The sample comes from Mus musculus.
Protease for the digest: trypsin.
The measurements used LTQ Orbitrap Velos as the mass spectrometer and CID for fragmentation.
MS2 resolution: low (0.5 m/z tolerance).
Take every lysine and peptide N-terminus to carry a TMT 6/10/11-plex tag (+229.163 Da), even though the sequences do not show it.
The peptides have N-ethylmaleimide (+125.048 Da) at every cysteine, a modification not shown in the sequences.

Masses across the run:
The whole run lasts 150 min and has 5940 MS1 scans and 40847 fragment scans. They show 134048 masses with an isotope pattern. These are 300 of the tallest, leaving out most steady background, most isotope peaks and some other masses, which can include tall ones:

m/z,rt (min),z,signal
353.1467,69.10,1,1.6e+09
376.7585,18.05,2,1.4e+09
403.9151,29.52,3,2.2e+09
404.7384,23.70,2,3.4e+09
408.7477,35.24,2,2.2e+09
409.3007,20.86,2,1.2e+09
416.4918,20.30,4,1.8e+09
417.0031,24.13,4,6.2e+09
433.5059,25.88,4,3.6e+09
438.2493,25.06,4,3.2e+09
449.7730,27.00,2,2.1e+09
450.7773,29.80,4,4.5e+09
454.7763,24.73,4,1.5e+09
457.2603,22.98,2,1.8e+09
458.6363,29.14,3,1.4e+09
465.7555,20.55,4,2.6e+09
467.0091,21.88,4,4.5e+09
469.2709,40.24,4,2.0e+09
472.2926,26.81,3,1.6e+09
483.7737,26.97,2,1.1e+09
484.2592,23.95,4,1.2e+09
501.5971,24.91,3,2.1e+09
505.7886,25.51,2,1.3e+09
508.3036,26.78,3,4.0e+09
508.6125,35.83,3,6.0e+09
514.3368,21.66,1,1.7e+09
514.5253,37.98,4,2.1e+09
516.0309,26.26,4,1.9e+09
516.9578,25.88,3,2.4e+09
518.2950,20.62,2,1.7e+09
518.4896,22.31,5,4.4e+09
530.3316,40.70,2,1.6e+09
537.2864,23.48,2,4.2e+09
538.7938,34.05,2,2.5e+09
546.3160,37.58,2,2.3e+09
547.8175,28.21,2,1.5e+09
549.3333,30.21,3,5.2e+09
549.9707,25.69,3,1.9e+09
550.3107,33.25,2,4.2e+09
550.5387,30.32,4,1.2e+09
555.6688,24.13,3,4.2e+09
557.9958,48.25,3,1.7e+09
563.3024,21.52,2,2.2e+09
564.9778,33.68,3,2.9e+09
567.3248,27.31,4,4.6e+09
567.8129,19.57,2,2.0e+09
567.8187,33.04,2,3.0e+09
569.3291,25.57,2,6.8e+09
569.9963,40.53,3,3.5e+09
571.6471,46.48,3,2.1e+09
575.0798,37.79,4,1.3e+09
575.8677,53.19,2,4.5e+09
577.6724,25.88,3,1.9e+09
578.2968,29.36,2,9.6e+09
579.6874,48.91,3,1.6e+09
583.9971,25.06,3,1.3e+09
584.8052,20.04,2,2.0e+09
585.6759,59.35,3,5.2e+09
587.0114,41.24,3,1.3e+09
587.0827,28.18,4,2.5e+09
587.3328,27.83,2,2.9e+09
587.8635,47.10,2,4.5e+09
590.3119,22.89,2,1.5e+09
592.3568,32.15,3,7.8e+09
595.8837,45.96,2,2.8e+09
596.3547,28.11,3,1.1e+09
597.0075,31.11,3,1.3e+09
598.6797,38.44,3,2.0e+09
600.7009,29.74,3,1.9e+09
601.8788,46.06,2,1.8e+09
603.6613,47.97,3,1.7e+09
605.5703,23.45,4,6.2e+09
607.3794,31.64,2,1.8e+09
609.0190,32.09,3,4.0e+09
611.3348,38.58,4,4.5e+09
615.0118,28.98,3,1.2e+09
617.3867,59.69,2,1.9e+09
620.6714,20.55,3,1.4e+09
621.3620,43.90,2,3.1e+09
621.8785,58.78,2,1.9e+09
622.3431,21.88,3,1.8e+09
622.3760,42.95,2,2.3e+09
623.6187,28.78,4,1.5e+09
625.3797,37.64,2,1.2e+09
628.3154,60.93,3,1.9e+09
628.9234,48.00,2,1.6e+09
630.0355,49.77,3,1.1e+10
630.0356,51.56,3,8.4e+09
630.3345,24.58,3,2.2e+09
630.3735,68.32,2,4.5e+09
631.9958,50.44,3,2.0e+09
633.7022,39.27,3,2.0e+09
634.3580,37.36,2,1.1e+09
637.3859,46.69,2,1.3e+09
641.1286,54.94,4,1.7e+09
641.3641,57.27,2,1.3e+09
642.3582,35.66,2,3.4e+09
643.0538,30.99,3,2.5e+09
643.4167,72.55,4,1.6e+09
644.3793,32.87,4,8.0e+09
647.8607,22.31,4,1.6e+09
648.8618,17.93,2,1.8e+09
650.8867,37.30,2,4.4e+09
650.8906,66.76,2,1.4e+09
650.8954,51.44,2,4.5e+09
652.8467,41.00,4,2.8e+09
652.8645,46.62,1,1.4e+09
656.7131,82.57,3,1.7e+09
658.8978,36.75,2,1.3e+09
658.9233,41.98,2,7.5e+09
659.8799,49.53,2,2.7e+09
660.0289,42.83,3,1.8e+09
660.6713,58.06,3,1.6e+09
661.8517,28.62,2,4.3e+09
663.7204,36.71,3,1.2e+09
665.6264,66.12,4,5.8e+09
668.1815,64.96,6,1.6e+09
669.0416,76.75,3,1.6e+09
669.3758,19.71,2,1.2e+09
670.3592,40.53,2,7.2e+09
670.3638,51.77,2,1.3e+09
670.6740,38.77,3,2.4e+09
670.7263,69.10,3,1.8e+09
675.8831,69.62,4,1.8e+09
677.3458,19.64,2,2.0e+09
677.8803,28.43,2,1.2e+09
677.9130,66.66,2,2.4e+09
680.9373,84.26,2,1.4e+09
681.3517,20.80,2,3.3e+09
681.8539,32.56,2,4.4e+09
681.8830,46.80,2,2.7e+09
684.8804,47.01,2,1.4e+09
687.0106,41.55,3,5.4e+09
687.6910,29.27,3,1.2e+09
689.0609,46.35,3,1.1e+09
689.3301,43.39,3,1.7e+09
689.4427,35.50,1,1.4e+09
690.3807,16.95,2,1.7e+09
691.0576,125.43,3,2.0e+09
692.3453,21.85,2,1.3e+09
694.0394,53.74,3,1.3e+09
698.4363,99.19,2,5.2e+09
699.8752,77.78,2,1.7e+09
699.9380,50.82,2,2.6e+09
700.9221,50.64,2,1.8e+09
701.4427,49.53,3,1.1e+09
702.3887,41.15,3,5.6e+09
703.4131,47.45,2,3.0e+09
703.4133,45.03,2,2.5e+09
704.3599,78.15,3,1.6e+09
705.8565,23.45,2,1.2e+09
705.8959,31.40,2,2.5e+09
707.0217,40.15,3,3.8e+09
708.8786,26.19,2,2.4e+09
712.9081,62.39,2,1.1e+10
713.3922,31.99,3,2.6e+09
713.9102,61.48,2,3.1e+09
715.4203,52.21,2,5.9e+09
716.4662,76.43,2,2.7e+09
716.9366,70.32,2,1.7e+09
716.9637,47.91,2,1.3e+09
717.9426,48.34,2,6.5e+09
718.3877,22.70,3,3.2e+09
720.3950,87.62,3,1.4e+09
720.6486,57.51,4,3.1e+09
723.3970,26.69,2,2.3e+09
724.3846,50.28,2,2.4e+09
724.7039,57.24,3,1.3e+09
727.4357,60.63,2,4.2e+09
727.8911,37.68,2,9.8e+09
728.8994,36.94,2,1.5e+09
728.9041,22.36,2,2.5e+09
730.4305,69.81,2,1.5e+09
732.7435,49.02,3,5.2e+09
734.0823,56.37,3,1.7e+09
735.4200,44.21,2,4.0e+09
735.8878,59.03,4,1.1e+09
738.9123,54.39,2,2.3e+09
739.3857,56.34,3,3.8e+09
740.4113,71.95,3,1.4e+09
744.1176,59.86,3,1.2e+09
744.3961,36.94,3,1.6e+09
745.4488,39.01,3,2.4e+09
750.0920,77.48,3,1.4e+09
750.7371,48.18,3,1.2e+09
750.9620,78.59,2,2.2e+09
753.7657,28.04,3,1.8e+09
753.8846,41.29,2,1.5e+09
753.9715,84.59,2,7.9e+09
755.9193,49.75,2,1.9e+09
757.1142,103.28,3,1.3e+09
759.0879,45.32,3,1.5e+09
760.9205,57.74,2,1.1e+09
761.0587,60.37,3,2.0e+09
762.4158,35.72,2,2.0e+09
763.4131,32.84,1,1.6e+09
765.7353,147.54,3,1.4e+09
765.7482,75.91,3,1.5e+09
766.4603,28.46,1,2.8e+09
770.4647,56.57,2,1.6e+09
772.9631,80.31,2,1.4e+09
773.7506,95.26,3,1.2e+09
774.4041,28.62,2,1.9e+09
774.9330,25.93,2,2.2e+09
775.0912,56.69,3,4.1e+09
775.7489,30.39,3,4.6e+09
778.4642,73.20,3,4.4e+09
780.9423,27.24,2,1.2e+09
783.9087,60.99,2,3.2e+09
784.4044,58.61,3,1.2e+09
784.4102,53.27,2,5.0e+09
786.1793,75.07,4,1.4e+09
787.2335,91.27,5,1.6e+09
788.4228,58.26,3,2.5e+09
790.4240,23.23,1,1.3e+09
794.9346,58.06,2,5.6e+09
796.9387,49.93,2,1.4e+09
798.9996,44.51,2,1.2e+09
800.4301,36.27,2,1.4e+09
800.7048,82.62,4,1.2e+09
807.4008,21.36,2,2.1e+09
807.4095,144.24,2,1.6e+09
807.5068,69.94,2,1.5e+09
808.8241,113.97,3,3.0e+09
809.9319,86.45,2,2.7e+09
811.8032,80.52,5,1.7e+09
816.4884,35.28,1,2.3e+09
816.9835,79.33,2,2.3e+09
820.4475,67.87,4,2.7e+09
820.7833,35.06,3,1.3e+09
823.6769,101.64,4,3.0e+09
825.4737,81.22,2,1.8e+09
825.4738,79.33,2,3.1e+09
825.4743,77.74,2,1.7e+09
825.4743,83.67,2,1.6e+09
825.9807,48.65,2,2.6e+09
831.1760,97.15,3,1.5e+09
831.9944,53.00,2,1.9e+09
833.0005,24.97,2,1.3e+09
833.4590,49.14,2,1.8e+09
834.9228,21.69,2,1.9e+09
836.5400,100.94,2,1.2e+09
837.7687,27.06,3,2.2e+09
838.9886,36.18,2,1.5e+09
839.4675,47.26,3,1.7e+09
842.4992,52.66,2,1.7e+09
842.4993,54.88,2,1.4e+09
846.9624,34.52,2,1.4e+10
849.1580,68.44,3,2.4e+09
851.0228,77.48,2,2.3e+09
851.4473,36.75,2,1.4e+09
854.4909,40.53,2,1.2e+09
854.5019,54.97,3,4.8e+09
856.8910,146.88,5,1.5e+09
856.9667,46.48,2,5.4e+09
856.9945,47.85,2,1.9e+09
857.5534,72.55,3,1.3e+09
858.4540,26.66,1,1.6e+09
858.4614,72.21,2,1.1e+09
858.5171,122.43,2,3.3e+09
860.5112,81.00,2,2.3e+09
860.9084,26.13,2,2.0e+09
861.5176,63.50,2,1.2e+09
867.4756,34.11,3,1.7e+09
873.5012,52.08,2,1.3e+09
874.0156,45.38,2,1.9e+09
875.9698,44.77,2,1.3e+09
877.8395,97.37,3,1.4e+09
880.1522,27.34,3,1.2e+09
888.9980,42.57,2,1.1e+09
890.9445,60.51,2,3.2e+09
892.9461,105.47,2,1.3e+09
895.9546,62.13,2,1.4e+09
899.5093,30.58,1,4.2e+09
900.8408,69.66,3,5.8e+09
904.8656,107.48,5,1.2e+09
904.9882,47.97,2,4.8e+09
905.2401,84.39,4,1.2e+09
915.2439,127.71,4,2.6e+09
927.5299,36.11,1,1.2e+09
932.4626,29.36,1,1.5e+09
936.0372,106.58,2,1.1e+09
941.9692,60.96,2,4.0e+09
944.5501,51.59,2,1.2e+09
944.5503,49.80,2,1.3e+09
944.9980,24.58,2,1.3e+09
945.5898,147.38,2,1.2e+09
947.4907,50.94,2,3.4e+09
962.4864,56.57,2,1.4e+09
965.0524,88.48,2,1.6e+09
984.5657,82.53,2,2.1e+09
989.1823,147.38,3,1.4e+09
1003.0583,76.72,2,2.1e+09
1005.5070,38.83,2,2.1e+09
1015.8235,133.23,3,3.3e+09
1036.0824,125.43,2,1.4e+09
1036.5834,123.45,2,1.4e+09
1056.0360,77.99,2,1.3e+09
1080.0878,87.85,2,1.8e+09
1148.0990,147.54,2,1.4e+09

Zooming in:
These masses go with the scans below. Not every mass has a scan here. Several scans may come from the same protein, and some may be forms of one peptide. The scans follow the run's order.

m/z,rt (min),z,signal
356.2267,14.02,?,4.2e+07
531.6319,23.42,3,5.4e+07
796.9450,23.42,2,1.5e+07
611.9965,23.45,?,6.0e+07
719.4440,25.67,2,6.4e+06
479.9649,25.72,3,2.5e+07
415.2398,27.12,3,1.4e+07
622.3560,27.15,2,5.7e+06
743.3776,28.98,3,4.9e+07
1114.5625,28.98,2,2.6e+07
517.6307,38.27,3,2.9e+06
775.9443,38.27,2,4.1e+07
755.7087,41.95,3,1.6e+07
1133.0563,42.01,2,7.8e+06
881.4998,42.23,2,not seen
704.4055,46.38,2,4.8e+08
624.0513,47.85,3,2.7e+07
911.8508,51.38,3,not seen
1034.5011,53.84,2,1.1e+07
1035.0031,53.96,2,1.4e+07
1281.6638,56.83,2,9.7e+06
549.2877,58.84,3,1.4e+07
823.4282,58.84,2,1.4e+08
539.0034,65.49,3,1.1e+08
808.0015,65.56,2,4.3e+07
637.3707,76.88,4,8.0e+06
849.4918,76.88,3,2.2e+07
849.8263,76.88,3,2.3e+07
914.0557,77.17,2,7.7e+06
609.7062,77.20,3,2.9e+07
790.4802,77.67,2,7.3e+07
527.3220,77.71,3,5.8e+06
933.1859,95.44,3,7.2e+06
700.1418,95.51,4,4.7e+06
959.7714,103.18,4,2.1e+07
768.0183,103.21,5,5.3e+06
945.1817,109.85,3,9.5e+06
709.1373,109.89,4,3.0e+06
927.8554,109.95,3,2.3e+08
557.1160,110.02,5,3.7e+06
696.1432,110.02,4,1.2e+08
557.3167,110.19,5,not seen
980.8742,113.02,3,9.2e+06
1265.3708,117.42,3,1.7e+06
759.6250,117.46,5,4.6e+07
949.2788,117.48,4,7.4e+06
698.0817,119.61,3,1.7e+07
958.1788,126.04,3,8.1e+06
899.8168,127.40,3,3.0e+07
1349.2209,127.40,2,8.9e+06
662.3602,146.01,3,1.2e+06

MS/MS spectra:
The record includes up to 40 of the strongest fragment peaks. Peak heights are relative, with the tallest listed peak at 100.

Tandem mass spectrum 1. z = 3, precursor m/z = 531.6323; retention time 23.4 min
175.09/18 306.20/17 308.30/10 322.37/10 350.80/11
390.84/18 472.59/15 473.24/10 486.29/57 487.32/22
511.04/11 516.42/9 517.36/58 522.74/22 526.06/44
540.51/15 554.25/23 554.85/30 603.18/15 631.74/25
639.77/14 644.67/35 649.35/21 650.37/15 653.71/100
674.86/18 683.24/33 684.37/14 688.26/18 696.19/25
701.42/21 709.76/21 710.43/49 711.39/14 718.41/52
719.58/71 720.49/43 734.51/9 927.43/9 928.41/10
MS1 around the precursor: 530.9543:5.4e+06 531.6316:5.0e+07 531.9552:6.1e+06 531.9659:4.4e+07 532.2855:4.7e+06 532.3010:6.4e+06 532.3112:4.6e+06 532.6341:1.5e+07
Best candidate: QREGPFYPTLR
Reliability: high, 99%
Peak annotations: 175.09 (y1); 486.29 (y4); 649.35 (y5); 540.51 (y9++); 322.37 (b3++); 350.80 (b4++); 472.59 (b6++); 554.25 (b7++); 603.18 (b8++); 653.71 (b9++); 709.76 (b10++); 526.06 (precursor-H2O+++); 487.32 (y4 M+1)

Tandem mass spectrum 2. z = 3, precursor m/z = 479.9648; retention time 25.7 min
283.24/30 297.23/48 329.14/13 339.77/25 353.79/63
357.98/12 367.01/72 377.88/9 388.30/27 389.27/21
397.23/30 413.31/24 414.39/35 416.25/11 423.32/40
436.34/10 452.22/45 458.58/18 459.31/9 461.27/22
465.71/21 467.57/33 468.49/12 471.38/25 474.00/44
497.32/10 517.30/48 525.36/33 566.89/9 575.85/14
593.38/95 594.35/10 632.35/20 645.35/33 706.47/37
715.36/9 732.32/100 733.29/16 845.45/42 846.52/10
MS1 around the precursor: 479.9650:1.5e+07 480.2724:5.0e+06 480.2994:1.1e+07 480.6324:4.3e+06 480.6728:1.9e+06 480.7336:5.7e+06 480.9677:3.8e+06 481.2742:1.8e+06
Best candidate: HLLISQQTLR
Reliability: high, 99%
Peak annotations: 389.27 (y3); 517.30 (y4); 645.35 (y5); 732.32 (y6); 367.01 (y6++); 845.45 (y7); 423.32 (y7++); 593.38 (b3); 297.23 (b3++); 706.47 (b4); 353.79 (b4++); 397.23 (b5++); 461.27 (b6++); 525.36 (b7++); 575.85 (b8++); 632.35 (b9++); 715.36 (y6-NH3); 388.30 (b5-H2O++); 566.89 (b8-H2O++); 452.22 (a2 or b6-H2O++); 474.00 (precursor-H2O+++); 594.35 (b3 M+1); 733.29 (y6 M+1); 846.52 (y7 M+1)

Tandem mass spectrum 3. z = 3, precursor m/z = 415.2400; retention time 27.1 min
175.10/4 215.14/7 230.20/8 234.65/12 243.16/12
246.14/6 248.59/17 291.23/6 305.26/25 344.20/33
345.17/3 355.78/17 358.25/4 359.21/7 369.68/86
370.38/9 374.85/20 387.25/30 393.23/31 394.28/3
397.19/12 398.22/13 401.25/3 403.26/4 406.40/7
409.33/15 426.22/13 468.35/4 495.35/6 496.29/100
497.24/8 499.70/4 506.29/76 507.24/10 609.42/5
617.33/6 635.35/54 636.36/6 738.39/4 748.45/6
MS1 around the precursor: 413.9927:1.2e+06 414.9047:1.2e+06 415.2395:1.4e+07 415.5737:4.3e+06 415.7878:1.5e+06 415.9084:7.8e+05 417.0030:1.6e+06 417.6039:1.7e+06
Best candidate: EHLELFAR
Reliability: high, 99%
Peak annotations: 175.10 (y1); 246.14 (y2); 393.23 (y3); 506.29 (y4); 635.35 (y5); 748.45 (y6); 374.85 (y6++); 359.21 (b1); 496.29 (b2); 248.59 (b2++); 609.42 (b3); 305.26 (b3++); 738.39 (b4); 369.68 (b4++); 426.22 (b5++); 499.70 (b6++); 617.33 (y5-H2O); 468.35 (a2); 409.33 (precursor-H2O+++); 394.28 (y3 M+1); 497.24 (b2 M+1); 507.24 (y4 M+1); 636.36 (y5 M+1)

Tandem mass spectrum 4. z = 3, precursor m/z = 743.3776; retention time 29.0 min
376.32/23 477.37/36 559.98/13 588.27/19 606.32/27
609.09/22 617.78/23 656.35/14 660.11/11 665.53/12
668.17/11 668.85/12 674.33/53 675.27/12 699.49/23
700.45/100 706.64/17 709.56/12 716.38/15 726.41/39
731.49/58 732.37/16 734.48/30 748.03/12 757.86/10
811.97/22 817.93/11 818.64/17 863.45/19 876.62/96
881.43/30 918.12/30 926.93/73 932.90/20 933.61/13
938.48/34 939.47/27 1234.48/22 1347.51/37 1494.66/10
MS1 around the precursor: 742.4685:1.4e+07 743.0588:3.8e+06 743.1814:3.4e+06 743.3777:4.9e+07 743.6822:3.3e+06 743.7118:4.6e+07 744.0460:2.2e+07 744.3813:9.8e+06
Best candidate: QDSQTENSDIFQETK
Reliability: high, 99%
Peak annotations: 376.32 (y1); 477.37 (y2); 606.32 (y3); 734.48 (y4); 881.43 (y5); 1234.48 (b9); 617.78 (b9++); 1347.51 (b10); 674.33 (b10++); 1494.66 (b11); 748.03 (b11++); 811.97 (b12++); 876.62 (b13++); 926.93 (b14++); 588.27 (y3-H2O); 716.38 (y4-H2O); 863.45 (y5-H2O); 665.53 (b10-H2O++); 918.12 (b14-H2O++ or b6)

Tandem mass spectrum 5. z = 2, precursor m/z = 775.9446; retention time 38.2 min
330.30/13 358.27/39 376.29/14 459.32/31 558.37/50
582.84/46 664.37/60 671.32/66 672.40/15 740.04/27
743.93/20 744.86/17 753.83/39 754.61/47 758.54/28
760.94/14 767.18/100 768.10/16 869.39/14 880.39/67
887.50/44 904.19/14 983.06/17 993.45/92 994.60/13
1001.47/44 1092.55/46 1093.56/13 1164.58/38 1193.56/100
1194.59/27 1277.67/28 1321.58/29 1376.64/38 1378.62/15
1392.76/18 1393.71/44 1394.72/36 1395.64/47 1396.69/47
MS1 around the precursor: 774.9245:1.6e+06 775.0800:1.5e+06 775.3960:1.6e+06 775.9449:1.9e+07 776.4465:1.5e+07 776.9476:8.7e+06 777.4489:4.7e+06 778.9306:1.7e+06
Best candidate: QTVISENYLVR
Reliability: high, 99%
Peak annotations: 664.37 (y5); 880.39 (y7); 993.45 (y8); 1092.55 (y9); 1193.56 (y10); 358.27 (b1); 459.32 (b2); 558.37 (b3); 671.32 (b4); 758.54 (b5); 887.50 (b6); 1001.47 (b7); 1164.58 (b8); 1277.67 (b9); 1376.64 (b10); 869.39 (b6-H2O); 330.30 (a1); 767.18 (precursor-H2O++); 672.40 (b4 M+1); 994.60 (y8 M+1); 1093.56 (y9 M+1); 1194.59 (y10 M+1)

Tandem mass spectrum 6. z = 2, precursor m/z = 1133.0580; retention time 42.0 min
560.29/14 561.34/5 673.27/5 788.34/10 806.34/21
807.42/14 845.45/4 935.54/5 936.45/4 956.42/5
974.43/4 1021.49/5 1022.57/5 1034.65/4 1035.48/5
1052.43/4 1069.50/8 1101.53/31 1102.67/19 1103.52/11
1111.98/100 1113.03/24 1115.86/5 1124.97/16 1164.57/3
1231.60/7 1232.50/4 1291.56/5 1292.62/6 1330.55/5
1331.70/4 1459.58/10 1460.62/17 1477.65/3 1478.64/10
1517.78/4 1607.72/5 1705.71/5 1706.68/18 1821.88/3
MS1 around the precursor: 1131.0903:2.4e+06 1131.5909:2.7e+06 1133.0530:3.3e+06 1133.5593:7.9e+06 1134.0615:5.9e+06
Best candidate: SQDVESVQEVEGPYWQR
Reliability: fairly high, 90%
Peak annotations: 806.34 (y6); 935.54 (y7); 1034.65 (y8); 1291.56 (y10); 1477.65 (y12); 1705.71 (y14); 560.29 (b3); 788.34 (b5); 974.43 (b7); 1231.60 (b9); 1330.55 (b10); 1459.58 (b11); 1460.62 (y12-NH3); 956.42 (b7-H2O); 1124.97 (precursor-NH3++); 561.34 (b3 M+1); 807.42 (y6 M+1); 1232.50 (b9 M+1); 1331.70 (b10 M+1)

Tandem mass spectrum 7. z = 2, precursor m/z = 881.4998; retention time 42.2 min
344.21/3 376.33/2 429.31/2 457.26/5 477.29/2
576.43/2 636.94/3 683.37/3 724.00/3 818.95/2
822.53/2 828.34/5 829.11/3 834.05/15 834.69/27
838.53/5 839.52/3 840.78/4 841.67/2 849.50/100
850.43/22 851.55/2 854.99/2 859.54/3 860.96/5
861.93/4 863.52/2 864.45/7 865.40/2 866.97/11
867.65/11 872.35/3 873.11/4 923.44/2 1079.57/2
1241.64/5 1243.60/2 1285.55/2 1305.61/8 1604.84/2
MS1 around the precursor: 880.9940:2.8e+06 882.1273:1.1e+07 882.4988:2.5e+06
Best candidate: NLPEGVAM[Oxidation]EVTK
Reliability: high, 99%
Peak annotations: 376.33 (y1); 477.29 (y2); 576.43 (y3); 923.44 (y6); 1079.57 (y8); 1305.61 (y10); 344.21 (b1); 457.26 (b2); 683.37 (b4); 1285.55 (b10); 429.31 (a2); 872.35 (precursor-H2O++)

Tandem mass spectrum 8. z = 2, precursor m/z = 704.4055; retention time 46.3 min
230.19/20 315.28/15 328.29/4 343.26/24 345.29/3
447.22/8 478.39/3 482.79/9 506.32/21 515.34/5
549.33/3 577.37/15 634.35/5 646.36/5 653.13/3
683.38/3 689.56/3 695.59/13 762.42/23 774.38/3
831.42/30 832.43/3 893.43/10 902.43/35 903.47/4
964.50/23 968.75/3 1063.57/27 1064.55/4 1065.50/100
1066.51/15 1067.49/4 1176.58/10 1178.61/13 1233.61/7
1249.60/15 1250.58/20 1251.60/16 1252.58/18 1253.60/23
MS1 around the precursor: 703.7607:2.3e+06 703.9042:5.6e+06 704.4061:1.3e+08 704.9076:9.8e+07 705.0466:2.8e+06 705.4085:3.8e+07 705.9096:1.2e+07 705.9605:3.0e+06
Best candidate: IYAGQMAVLGR
Reliability: high, 99%
Peak annotations: 345.29 (y3); 515.34 (y5); 646.36 (y6); 774.38 (y7); 831.42 (y8); 902.43 (y9); 1065.50 (y10); 343.26 (b1); 506.32 (b2); 577.37 (b3); 634.35 (b4); 762.42 (b5); 893.43 (b6); 964.50 (b7); 1063.57 (b8); 1176.58 (b9); 1233.61 (b10); 328.29 (y3-NH3); 315.28 (a1); 478.39 (a2); 549.33 (a3); 695.59 (precursor-H2O++); 832.43 (y8 M+1); 903.47 (y9 M+1); 1064.55 (b8 M+1); 1066.51 (y10 M+1)

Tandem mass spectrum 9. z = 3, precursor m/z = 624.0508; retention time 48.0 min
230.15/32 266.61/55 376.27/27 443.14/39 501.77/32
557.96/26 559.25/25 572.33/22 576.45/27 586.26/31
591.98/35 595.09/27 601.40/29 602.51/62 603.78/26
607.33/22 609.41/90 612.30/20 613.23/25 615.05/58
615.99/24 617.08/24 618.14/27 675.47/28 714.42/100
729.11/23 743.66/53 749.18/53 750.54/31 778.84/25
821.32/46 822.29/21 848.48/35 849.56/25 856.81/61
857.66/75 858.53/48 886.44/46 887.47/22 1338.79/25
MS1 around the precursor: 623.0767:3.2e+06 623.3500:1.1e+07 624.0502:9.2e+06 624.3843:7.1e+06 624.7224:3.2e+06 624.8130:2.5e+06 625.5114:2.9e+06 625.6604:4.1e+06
Best candidate: NVPPIVFVQDKR
Reliability: fairly high, 95%
Peak annotations: 266.61 (y2++); 714.42 (y10++); 443.14 (b2); 750.54 (b5); 612.30 (b9++); 1338.79 (b10); 848.48 (b11++); 603.78 (b9-H2O++ or b9-NH3++)

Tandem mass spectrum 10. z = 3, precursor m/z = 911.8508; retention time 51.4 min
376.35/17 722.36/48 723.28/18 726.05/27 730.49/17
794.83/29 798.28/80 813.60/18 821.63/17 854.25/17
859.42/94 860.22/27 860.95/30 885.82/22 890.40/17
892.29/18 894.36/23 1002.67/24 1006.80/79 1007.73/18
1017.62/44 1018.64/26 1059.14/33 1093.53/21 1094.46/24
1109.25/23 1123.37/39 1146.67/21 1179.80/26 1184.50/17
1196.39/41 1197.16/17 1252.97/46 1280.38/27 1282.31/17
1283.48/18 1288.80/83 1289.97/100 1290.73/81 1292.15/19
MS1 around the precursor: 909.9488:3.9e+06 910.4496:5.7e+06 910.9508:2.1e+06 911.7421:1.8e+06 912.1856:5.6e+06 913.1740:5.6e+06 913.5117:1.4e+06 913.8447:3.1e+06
Best candidate: LYTDLEEKHEASELQIK
Reliability: high, 99%
Peak annotations: 376.35 (y1); 730.49 (y4); 859.42 (y5); 1017.62 (y7); 1146.67 (y8); 1283.48 (y9); 1006.80 (y13++); 1196.39 (y16++); 722.36 (b4); 1093.53 (b7); 726.05 (b8++); 794.83 (b9++); 894.36 (b11++); 1002.67 (b13++); 1059.14 (b14++); 1123.37 (b15++); 1179.80 (b16++); 885.82 (y11++ or b11-H2O++); 723.28 (b4 M+1); 1018.64 (y7 M+1)

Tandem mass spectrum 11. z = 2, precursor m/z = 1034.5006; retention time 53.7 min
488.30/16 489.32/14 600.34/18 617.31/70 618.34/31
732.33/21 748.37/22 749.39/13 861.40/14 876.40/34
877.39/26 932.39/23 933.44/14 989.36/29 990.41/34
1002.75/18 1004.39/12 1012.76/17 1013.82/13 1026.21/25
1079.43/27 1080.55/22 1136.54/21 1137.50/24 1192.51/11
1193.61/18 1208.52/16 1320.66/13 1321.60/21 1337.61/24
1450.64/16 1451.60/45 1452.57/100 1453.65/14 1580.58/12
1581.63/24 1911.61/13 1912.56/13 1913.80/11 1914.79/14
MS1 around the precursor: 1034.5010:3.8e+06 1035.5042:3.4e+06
Best candidate: EEMEQLFAEDQGGVTR
Reliability: high, 99%
Peak annotations: 617.31 (y6); 732.33 (y7); 861.40 (y8); 932.39 (y9); 1079.43 (y10); 1192.51 (y11); 1320.66 (y12); 1580.58 (y14); 488.30 (b2); 748.37 (b4); 876.40 (b5); 989.36 (b6); 1136.54 (b7); 1451.60 (b10); 600.34 (y6-NH3); 618.34 (y6 M+1); 749.39 (b4 M+1); 933.44 (y9 M+1); 1080.55 (y10 M+1)

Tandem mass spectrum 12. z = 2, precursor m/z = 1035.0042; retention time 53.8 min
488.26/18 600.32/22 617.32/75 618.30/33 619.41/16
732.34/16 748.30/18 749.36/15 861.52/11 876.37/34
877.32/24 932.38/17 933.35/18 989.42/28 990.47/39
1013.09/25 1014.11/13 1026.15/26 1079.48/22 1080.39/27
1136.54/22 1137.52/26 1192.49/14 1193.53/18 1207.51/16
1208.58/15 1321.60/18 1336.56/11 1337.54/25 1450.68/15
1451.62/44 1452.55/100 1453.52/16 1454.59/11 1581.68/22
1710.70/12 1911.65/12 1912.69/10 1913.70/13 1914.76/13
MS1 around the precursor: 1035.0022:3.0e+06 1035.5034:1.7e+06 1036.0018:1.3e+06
Best candidate: EEMEQLFAEDQGGVTR with an M+1 precursor
Reliability: medium, 70%
Next best: EEMEQ[Deamidated]LFAEDQGGVTR [very low, 30%]
The extra dalton could be deamidation or an isotope peak.
Peak annotations under the best match: 617.32 (y6); 732.34 (y7); 861.52 (y8); 932.38 (y9); 1079.48 (y10); 1192.49 (y11); 488.26 (b2); 748.30 (b4); 876.37 (b5); 989.42 (b6); 1136.54 (b7); 1207.51 (b8); 1336.56 (b9); 1451.62 (b10); 600.32 (y6-NH3); 618.30 (y6 M+1); 877.32 (b5 M+1); 1208.58 (b8 M+1)

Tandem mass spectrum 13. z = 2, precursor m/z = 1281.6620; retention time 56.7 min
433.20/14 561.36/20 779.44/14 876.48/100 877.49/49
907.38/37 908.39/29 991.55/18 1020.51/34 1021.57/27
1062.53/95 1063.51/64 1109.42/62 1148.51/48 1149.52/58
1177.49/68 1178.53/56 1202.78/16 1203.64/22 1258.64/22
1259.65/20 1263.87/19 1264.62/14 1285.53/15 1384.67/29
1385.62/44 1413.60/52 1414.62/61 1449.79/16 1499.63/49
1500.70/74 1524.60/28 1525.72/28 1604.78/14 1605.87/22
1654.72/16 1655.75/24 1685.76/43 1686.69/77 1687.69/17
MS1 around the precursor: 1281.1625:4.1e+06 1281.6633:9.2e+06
Best candidate: DTWFQLQHVDADSEVQGK with an M+1 precursor
Reliability: high, 99%
Peak annotations: 433.20 (y2); 561.36 (y3); 876.48 (y6); 991.55 (y7); 1062.53 (y8); 1177.49 (y9); 1413.60 (y11); 1654.72 (y13); 1109.42 (y17++); 779.44 (b4); 907.38 (b5); 1020.51 (b6); 1148.51 (b7); 1285.53 (b8); 1384.67 (b9); 1499.63 (b10); 1685.76 (b12); 1258.64 (y10-H2O); 1524.60 (y12-NH3); 877.49 (y6 M+1); 1021.57 (b6 M+1); 1063.51 (y8 M+1); 1178.53 (y9 M+1); 1259.65 (y10-H2O M+1); 1525.72 (y12-NH3 M+1)

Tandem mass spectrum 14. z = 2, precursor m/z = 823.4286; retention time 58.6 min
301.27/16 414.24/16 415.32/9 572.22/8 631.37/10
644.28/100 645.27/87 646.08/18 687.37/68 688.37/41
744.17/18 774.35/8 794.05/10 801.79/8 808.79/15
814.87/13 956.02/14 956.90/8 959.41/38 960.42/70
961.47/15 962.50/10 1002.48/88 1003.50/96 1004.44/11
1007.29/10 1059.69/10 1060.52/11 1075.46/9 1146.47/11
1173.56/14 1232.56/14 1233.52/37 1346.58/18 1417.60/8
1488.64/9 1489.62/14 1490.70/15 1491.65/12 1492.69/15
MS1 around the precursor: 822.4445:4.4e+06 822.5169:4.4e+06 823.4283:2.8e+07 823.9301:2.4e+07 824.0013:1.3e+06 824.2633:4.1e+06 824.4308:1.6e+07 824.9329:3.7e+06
Best candidate: AISADSIDGICAR
Reliability: high, 99%
Peak annotations: 644.28 (y5); 959.41 (y8); 1232.56 (y11); 301.27 (b1); 414.24 (b2); 572.22 (b4); 687.37 (b5); 774.35 (b6); 1002.48 (b8)

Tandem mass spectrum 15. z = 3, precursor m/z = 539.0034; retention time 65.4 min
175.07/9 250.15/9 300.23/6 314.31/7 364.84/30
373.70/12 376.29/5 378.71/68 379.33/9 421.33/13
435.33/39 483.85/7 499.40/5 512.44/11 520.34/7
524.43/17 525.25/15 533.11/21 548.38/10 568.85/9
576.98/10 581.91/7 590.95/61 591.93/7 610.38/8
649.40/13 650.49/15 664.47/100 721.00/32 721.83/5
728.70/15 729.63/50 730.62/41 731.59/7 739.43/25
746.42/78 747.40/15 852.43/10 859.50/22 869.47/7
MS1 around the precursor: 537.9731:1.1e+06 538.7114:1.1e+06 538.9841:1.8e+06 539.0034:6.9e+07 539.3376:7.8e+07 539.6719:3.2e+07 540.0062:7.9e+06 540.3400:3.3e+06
Best candidate: LRQELPTLFLR
Reliability: high, 99%
Peak annotations: 175.07 (y1); 548.38 (y4); 649.40 (y5); 746.42 (y6); 373.70 (y6++); 859.50 (y7); 499.40 (b2); 250.15 (b2++); 314.31 (b3++); 378.71 (b4++); 869.47 (b5); 483.85 (b6++); 590.95 (b8++); 664.47 (b9++); 721.00 (b10++); 364.84 (y6-H2O++); 421.33 (y7-H2O++); 610.38 (b3-NH3); 739.43 (b4-NH3); 581.91 (b8-H2O++); 435.33 (y3 or b5++); 533.11 (precursor-H2O+++); 747.40 (y6 M+1)

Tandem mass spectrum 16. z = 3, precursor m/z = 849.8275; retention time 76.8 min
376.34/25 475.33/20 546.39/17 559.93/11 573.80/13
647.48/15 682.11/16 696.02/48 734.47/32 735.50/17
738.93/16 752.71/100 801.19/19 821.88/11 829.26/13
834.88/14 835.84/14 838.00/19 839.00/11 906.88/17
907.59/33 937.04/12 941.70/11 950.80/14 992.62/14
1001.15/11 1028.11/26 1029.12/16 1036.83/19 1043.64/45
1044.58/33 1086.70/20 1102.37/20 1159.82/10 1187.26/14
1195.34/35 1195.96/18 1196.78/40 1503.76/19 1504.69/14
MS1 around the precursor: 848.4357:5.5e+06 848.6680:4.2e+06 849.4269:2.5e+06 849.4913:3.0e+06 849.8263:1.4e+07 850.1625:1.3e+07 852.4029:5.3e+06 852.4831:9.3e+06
Best candidate: NFGAQNREPFIPVLSTAVK with an M+1 precursor
Reliability: high, 98%
Peak annotations: 376.34 (y1); 475.33 (y2); 546.39 (y3); 647.48 (y4); 734.47 (y5); 1043.64 (y8); 1102.37 (y18++); 573.80 (b8++); 696.02 (b10++); 1503.76 (b11); 752.71 (b11++); 801.19 (b12++); 906.88 (b14++); 950.80 (b15++); 1001.15 (b16++); 1036.83 (b17++); 941.70 (b15-H2O++); 735.50 (y5 M+1); 1044.58 (y8 M+1); 1504.69 (b11 M+1)

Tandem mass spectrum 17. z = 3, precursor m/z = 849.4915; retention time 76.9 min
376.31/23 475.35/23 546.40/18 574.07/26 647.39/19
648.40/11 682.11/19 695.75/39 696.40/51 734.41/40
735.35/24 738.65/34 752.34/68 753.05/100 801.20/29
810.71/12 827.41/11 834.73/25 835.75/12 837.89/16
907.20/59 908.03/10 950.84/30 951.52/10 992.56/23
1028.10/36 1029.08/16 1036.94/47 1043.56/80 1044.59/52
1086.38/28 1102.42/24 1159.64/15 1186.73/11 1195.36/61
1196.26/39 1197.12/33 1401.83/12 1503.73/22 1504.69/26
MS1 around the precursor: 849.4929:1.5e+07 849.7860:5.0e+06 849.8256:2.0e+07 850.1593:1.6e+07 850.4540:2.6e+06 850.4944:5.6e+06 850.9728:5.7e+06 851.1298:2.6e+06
Best candidate: NFGAQNREPFIPVLSTAVK
Reliability: high, 99%
Peak annotations: 376.31 (y1); 475.35 (y2); 546.40 (y3); 647.39 (y4); 734.41 (y5); 1043.56 (y8); 1102.42 (y18++); 574.07 (b8++); 695.75 (b10++); 1503.73 (b11); 752.34 (b11++); 801.20 (b12++); 907.20 (b14++); 950.84 (b15++); 1036.94 (b17++); 1086.38 (b18++); 834.73 (y13-H2O++); 648.40 (y4 M+1); 735.35 (y5 M+1); 1044.59 (y8 M+1)

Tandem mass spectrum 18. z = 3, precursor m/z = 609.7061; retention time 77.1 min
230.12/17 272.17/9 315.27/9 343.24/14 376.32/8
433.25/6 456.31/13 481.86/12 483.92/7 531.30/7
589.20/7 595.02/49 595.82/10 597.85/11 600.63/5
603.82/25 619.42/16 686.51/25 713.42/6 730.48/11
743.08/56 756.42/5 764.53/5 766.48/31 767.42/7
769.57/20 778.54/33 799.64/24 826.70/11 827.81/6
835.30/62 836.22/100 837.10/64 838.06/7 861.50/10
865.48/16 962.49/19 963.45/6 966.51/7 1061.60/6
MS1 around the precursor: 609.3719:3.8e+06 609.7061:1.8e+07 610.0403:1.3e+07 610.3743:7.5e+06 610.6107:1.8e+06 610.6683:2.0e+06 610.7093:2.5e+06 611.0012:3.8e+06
Best candidate: IIYFVTMTKPR
Reliability: high, 99%
Peak annotations: 272.17 (y2); 730.48 (y4); 861.50 (y5); 962.49 (y6); 481.86 (y6++); 1061.60 (y7); 531.30 (y7++); 686.51 (y9++); 743.08 (y10++); 343.24 (b1); 456.31 (b2); 619.42 (b3); 766.48 (b4); 865.48 (b5); 433.25 (b5++); 966.51 (b6); 483.92 (b6++); 778.54 (b9++); 713.42 (y4-NH3); 769.57 (b9-H2O++); 315.27 (a1 or y3++); 603.82 (precursor-H2O+++); 767.42 (b4 M+1); 963.45 (y6 M+1)

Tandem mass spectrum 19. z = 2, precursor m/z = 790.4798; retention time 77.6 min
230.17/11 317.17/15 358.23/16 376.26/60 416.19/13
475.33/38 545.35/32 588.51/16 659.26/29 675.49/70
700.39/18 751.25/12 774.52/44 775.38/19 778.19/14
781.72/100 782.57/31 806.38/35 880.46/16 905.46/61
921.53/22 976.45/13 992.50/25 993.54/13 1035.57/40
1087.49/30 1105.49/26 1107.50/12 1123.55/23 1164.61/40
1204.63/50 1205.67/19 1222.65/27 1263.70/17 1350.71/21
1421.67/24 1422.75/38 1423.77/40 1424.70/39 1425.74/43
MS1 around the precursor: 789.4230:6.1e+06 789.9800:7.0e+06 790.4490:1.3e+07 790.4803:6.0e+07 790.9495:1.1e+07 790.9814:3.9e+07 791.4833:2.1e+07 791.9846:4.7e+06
Best candidate: SVENFVSLVK
Reliability: high, 99%
Peak annotations: 376.26 (y1); 475.33 (y2); 588.51 (y3); 675.49 (y4); 774.52 (y5); 921.53 (y6); 1035.57 (y7); 1164.61 (y8); 1263.70 (y9); 317.17 (b1); 416.19 (b2); 545.35 (b3); 659.26 (b4); 806.38 (b5); 905.46 (b6); 992.50 (b7); 1105.49 (b8); 1204.63 (b9); 358.23 (y1-H2O); 1087.49 (b8-H2O); 781.72 (precursor-H2O++); 775.38 (y5 M+1); 993.54 (b7 M+1); 1205.67 (b9 M+1)

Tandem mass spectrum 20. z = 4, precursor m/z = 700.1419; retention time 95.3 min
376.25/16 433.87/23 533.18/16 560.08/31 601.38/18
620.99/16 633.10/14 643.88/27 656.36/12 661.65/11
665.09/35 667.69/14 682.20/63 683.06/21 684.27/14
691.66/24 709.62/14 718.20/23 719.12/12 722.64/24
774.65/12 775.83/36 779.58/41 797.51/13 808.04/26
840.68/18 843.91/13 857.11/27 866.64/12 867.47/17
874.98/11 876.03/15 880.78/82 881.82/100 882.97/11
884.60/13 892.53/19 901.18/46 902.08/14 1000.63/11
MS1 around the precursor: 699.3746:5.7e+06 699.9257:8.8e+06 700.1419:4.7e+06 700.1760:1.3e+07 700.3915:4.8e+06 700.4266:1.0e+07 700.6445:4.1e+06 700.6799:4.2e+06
Best candidate: FPPLISINENDPDLM[Oxidation]NPIKR
Reliability: high, 99%
Peak annotations: 665.09 (y9++); 722.64 (y10++); 779.58 (y11++); 843.91 (y12++); 901.18 (y13++); 775.83 (y18+++); 808.04 (y19+++); 797.51 (b5); 884.60 (b6)

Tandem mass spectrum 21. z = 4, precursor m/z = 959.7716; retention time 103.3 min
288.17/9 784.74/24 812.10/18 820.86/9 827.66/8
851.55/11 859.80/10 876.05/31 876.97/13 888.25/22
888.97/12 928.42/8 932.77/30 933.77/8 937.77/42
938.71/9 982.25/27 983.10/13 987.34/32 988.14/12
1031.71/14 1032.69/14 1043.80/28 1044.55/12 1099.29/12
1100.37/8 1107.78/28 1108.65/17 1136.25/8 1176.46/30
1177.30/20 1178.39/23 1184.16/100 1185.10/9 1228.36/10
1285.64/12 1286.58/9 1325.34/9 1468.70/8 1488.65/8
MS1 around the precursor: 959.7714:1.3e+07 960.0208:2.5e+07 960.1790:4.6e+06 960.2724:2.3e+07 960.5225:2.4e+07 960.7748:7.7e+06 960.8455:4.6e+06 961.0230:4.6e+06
Best candidate: VLQQETEIDSIHQLVVGATENIKEGNEDIR
Reliability: fairly high, 90%
Peak annotations: 288.17 (y2); 859.80 (y13++); 888.25 (y14++); 937.77 (y15++); 987.34 (y16++); 1043.80 (y17++); 1107.78 (y18++); 1176.46 (y19++); 784.74 (y19+++); 851.55 (y21+++); 827.66 (b5); 1285.64 (b9); 812.10 (b12++); 876.05 (b13++); 932.77 (b14++); 982.25 (b15++); 1031.71 (b16++); 1468.70 (b11-NH3); 1286.58 (b9 M+1)

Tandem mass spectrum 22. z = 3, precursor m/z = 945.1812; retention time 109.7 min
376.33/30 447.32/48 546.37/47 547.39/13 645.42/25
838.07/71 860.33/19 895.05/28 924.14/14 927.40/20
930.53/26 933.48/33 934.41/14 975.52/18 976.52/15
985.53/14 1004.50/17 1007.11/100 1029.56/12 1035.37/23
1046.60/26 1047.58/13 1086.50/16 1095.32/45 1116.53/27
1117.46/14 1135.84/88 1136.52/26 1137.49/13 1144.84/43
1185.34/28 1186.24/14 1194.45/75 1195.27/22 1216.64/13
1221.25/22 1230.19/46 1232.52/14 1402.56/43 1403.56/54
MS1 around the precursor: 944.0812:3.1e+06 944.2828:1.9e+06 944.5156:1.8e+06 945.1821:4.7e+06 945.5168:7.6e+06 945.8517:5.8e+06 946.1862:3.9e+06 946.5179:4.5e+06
Best candidate: TTPYQIACGISQGLADNTVVAK
Reliability: high, 99%
Peak annotations: 376.33 (y1); 447.32 (y2); 546.37 (y3); 645.42 (y4); 975.52 (y7); 1046.60 (y8); 1216.64 (y10); 933.48 (b6); 1004.50 (b7); 1232.52 (b8); 838.07 (b13++); 1095.32 (b18++); 1144.84 (b19++); 1194.45 (b20++); 1029.56 (y8-NH3); 1135.84 (b19-H2O++); 1185.34 (b20-H2O++); 1086.50 (b18-H2O++ or b18-NH3++); 547.39 (y3 M+1); 934.41 (b6 M+1); 1047.58 (y8 M+1)

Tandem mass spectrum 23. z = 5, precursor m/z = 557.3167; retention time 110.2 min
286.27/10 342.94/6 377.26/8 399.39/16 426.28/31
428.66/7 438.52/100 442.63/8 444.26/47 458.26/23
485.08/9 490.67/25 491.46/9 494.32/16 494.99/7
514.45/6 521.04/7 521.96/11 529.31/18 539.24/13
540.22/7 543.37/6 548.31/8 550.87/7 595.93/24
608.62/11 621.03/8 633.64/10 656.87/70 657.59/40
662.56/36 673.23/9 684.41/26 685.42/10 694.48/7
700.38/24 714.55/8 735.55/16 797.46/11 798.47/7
Best candidate: FPPLISINENDPDLMNPIKR with an M+1 precursor
Reliability: high, 98%
Peak annotations: 494.32 (y6++); 550.87 (y7++); 608.62 (y8++); 656.87 (y9++); 714.55 (y10++); 595.93 (y13+++); 633.64 (y14+++); 662.56 (y15+++); 700.38 (y16+++); 377.26 (b1); 684.41 (b4); 797.46 (b5); 735.55 (b11++); 514.45 (y2-H2O); 543.37 (a3); 685.42 (b4 M+1); 798.47 (b5 M+1)

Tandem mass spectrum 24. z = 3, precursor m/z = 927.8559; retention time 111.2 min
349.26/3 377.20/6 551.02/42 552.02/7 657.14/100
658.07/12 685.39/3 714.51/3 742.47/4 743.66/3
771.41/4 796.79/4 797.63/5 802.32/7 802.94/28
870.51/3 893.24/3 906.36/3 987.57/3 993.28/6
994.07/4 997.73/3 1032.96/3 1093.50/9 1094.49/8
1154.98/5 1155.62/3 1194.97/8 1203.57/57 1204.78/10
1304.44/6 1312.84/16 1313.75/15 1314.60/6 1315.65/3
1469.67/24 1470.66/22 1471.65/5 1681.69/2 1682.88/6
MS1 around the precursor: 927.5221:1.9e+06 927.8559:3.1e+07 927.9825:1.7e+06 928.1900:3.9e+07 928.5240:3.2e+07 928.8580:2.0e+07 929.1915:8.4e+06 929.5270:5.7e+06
Compared with scan 20, the neutral mass is about 15.99 Da lighter. Recurring here: that scan's b5. Moved by the same mass, divided by the ion's charge: scan 20's y9++ to 657.14, y10++ to 714.51, y11++ to 771.41, y13++ to 893.24, y19+++ to 802.94.
Best candidate: FPPLISINENDPDLMNPIKR
Reliability: high, 99%
Peak annotations: 742.47 (y4); 987.57 (y6); 551.02 (y7++); 1312.84 (y9); 657.14 (y9++); 714.51 (y10++); 771.41 (y11++); 893.24 (y13++); 993.28 (y15++); 1154.98 (y18++); 1203.57 (y19++); 802.94 (y19+++); 377.20 (b1); 797.63 (b5); 997.73 (b7); 1469.67 (b11); 1681.69 (b13); 1304.44 (b19++); 1093.50 (b8-H2O); 349.26 (a1); 1094.49 (b8-H2O M+1); 1313.75 (y9 M+1); 1470.66 (b11 M+1)

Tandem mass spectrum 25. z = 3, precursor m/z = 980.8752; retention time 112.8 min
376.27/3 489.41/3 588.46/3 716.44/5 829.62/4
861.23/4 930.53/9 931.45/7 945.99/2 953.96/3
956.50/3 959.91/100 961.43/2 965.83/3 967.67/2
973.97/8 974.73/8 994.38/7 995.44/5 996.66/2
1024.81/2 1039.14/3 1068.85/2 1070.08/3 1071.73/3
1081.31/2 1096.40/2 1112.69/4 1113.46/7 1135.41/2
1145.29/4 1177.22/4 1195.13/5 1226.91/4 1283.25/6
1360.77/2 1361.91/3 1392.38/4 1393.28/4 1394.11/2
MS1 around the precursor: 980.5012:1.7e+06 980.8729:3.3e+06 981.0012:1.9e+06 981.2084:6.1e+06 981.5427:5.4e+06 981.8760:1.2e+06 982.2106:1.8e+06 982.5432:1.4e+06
Best candidate: M[Oxidation]LMEEDPEKYEELLQVIK
Reliability: low, 55%
Next best: MLM[Oxidation]EEDPEKYEELLQVIK [low, 45%]
These differ only in where the modification sits.
Peak annotations under the best match: 376.27 (y1); 489.41 (y2); 588.46 (y3); 716.44 (y4); 829.62 (y5); 1071.73 (y7); 1096.40 (y14++); 994.38 (b6); 1177.22 (b15++)

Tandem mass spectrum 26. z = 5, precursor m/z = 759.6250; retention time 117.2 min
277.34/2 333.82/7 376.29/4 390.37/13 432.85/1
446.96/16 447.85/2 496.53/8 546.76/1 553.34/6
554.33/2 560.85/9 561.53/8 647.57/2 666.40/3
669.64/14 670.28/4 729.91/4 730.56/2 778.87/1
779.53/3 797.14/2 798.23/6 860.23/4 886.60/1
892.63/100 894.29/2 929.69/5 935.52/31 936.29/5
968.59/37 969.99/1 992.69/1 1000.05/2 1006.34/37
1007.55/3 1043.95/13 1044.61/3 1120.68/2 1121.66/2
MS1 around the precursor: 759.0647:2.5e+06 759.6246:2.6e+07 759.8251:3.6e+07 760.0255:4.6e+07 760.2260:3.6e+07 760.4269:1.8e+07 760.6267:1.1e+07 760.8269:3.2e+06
Best candidate: VSHLILVEPWGFPERPDLADQERPIPVWIR
Reliability: fairly high, 90%
Peak annotations: 670.28 (y5); 647.57 (y10++); 729.91 (y18+++); 935.52 (y23+++); 968.59 (y24+++); 1006.34 (y25+++); 553.34 (b3); 666.40 (b4); 333.82 (b4++); 779.53 (b5); 390.37 (b5++); 892.63 (b6); 446.96 (b6++); 496.53 (b7++); 1120.68 (b8); 560.85 (b8++); 1043.95 (b16++ or y26+++); 554.33 (b3 M+1)

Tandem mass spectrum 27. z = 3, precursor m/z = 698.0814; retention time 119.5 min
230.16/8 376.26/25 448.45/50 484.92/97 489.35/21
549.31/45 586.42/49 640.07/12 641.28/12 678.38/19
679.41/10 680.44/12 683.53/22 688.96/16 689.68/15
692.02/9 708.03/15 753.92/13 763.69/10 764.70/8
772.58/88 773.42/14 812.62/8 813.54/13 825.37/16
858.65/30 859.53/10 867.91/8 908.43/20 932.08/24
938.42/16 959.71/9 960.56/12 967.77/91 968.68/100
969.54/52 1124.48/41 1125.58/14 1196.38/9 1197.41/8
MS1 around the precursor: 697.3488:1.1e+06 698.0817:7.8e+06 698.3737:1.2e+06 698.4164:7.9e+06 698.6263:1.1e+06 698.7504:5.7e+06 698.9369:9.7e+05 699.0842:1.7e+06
Best candidate: FGDEFLGELRLPLK
Reliability: high, 99%
Peak annotations: 376.26 (y1); 489.35 (y2); 586.42 (y3); 968.68 (y6); 484.92 (y6++); 708.03 (y10++); 772.58 (y11++); 858.65 (y13++); 678.38 (b4); 825.37 (b5); 938.42 (b6); 1124.48 (b8); 753.92 (b11++); 763.69 (y11-H2O++); 549.31 (b3 or y7++); 692.02 (precursor-H2O+++); 679.41 (b4 M+1); 969.54 (y6 M+1); 1125.58 (b8 M+1)

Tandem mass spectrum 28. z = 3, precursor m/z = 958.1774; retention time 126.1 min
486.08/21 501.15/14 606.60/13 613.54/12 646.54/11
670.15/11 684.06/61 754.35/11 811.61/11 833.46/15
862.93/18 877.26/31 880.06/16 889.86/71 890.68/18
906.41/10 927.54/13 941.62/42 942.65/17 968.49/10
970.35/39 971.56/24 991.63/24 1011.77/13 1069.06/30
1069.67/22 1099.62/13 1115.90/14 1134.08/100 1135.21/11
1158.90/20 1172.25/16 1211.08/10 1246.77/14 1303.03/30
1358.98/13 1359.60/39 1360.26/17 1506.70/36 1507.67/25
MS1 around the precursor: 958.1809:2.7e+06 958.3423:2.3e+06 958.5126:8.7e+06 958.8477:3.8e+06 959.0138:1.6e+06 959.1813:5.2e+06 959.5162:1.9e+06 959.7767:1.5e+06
Best candidate: SAQFGLHPWLPSAMEGPTPVSALLH
Reliability: fairly high, 90%
Peak annotations: 991.63 (y10); 1506.70 (y15); 754.35 (y15++); 833.46 (b6); 486.08 (b7++); 684.06 (b10++); 811.61 (b13++); 877.26 (b14++); 941.62 (b15++); 1069.06 (b18++); 1211.08 (b21++); 1303.03 (b23++); 1359.60 (b24++); 1011.77 (y19-H2O++); 970.35 (b16++ or b7); 1507.67 (y15 M+1)

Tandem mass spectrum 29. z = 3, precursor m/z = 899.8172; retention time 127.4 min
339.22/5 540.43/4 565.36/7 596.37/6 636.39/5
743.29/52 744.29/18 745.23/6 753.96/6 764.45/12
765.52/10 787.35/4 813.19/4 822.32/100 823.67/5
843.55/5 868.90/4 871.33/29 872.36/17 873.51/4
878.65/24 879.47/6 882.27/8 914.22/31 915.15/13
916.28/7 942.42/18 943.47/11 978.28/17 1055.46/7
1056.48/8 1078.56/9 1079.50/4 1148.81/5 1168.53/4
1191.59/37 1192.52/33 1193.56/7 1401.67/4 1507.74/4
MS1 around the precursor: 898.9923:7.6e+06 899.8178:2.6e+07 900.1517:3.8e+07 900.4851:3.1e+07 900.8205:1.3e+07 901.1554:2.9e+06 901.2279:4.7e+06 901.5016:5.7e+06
Best candidate: NADGSIQYLPIQLLAQPTAACR
Reliability: high, 99%
Peak annotations: 743.29 (y6); 871.33 (y7); 942.42 (y8); 1055.46 (y9); 1168.53 (y10); 753.96 (y13++); 1056.48 (y18++); 787.35 (b6); 1078.56 (b8); 1191.59 (b9); 596.37 (b9++); 1401.67 (b11); 822.32 (b13++); 878.65 (b14++); 914.22 (b15++); 978.28 (b16++); 744.29 (y6 M+1); 872.36 (y7 M+1); 943.47 (y8 M+1); 1079.50 (b8 M+1); 1192.52 (b9 M+1)

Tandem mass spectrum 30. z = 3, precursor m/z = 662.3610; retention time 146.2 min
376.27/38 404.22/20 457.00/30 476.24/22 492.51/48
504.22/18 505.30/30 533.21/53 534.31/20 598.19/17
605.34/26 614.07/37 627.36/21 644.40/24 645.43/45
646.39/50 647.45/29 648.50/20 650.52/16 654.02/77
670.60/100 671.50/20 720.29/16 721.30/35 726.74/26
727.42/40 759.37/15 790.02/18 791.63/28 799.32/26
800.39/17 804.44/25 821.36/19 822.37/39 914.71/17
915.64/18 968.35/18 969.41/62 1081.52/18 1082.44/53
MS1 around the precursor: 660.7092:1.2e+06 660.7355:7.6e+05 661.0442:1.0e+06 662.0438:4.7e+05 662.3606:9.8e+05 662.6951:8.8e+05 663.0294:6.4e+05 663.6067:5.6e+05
Best candidate: CVLELADQILETQR
Reliability: fairly high, 90%
Peak annotations: 404.22 (y3); 533.21 (y4); 646.39 (y5); 759.37 (y6); 799.32 (b4); 614.07 (b8++); 670.60 (b9++); 791.63 (b11++); 534.31 (y4 M+1); 800.39 (b4 M+1)

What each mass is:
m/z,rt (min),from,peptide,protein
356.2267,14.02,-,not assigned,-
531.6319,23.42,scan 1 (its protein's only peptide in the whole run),QREGPFYPTLR,Mcts1 (rests on one peptide)
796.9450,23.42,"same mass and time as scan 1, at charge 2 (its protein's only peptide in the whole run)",QREGPFYPTLR,Mcts1 (rests on one peptide)
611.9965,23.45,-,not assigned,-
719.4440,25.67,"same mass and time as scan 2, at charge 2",HLLISQQTLR,Rbfa
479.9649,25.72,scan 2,HLLISQQTLR,Rbfa
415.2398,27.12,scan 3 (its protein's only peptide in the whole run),EHLELFAR,Abca7 (rests on one peptide)
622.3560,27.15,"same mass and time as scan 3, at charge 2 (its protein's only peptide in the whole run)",EHLELFAR,Abca7 (rests on one peptide)
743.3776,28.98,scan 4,QDSQTENSDIFQETK,Trip11
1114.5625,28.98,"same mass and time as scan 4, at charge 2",QDSQTENSDIFQETK,Trip11
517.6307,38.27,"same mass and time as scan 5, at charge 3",QTVISENYLVR,Dock2
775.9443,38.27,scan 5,QTVISENYLVR,Dock2
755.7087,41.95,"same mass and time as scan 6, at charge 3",SQDVESVQEVEGPYWQR,Heatr1
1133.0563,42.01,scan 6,SQDVESVQEVEGPYWQR,Heatr1
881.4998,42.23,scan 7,NLPEGVAM[Oxidation]EVTK,Mrps10
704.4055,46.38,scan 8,IYAGQMAVLGR,Coq7
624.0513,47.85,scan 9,NVPPIVFVQDKR,Rbfa
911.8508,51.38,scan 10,LYTDLEEKHEASELQIK,Trip11
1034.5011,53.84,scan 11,EEMEQLFAEDQGGVTR,Trip11
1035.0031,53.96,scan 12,EEMEQLFAEDQGGVTR with an M+1 precursor (uncertain),Trip11
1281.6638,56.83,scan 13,DTWFQLQHVDADSEVQGK with an M+1 precursor,Rasa3
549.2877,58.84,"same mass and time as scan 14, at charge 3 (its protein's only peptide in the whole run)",AISADSIDGICAR,Dcun1d3 (rests on one peptide)
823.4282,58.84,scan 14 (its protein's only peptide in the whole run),AISADSIDGICAR,Dcun1d3 (rests on one peptide)
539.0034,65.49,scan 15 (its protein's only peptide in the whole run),LRQELPTLFLR,Uncharacterized protein (Q3UM69) (rests on one peptide)
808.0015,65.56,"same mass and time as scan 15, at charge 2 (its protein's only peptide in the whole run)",LRQELPTLFLR,Uncharacterized protein (Q3UM69) (rests on one peptide)
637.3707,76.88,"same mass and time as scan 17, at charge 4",NFGAQNREPFIPVLSTAVK,Heatr1
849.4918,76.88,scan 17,NFGAQNREPFIPVLSTAVK,Heatr1
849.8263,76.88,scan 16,NFGAQNREPFIPVLSTAVK with an M+1 precursor,Heatr1
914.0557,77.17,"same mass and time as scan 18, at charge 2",IIYFVTMTKPR,Mtnd5
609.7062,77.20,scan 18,IIYFVTMTKPR,Mtnd5
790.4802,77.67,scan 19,SVENFVSLVK,Dock2
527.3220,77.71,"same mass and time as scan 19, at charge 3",SVENFVSLVK,Dock2
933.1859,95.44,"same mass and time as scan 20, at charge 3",FPPLISINENDPDLM[Oxidation]NPIKR,Mtnd5
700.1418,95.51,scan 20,FPPLISINENDPDLM[Oxidation]NPIKR,Mtnd5
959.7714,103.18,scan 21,VLQQETEIDSIHQLVVGATENIKEGNEDIR,Stx18
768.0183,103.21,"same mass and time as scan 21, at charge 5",VLQQETEIDSIHQLVVGATENIKEGNEDIR,Stx18
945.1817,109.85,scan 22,TTPYQIACGISQGLADNTVVAK,Tars1
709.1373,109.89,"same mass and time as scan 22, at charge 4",TTPYQIACGISQGLADNTVVAK,Tars1
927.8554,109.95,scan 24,FPPLISINENDPDLMNPIKR,Mtnd5
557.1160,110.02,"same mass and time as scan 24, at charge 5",FPPLISINENDPDLMNPIKR,Mtnd5
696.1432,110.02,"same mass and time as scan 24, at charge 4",FPPLISINENDPDLMNPIKR,Mtnd5
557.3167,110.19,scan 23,FPPLISINENDPDLMNPIKR with an M+1 precursor,Mtnd5
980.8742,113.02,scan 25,M[Oxidation]LMEEDPEKYEELLQVIK (site uncertain),Coq7
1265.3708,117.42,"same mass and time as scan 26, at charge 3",VSHLILVEPWGFPERPDLADQERPIPVWIR,Abhd5
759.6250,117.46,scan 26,VSHLILVEPWGFPERPDLADQERPIPVWIR,Abhd5
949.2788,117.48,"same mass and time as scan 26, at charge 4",VSHLILVEPWGFPERPDLADQERPIPVWIR,Abhd5
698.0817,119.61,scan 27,FGDEFLGELRLPLK,Rasa3
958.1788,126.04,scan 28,SAQFGLHPWLPSAMEGPTPVSALLH,Mtnd5
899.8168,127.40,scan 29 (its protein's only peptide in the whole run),NADGSIQYLPIQLLAQPTAACR,Myo9b (rests on one peptide)
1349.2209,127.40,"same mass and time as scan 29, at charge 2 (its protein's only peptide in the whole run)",NADGSIQYLPIQLLAQPTAACR,Myo9b (rests on one peptide)
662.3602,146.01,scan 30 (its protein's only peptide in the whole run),CVLELADQILETQR,Icam1 (rests on one peptide)

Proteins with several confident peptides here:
- Scans 2 and 9: 2 peptides of Putative ribosome-binding factor A, mitochondrial (Rbfa, Q6P3B9). These scans cover residues 167-188 of its 350 residues.
- Scans 4, 10, 11 and 12: 3 peptides of Thyroid hormone receptor interactor 11 (Trip11, E9Q512). These scans cover residues 74-90, 981-995 and 1812-1827 of its 1976 residues.
- Scans 5 and 19: 2 peptides of Dedicator of cytokinesis protein 2 (Dock2, Q8C3J5). These scans cover residues 250-260 and 1169-1178 of its 1828 residues.
- Scans 6, 16 and 17: 2 peptides of HEAT repeat-containing protein 1 (Heatr1, G3X9B1). These scans cover residues 1190-1206 and 1679-1697 of its 2143 residues.
- Scans 8 and 25: 2 peptides of NADPH-dependent 3-demethoxyubiquinone 3-hydroxylase, mitochondrial (Coq7, P97478). These scans cover residues 66-76 and 155-172 of its 217 residues.
- Scans 13 and 27: 2 peptides of Ras GTPase-activating protein 3 (Rasa3, Q60790). These scans cover residues 109-126 and 238-251 of its 834 residues.
- Scans 18, 20, 23, 24 and 28: 3 peptides of NADH-ubiquinone oxidoreductase chain 5 (Mtnd5, P03921). These scans cover residues 224-248 and 426-456 of its 607 residues.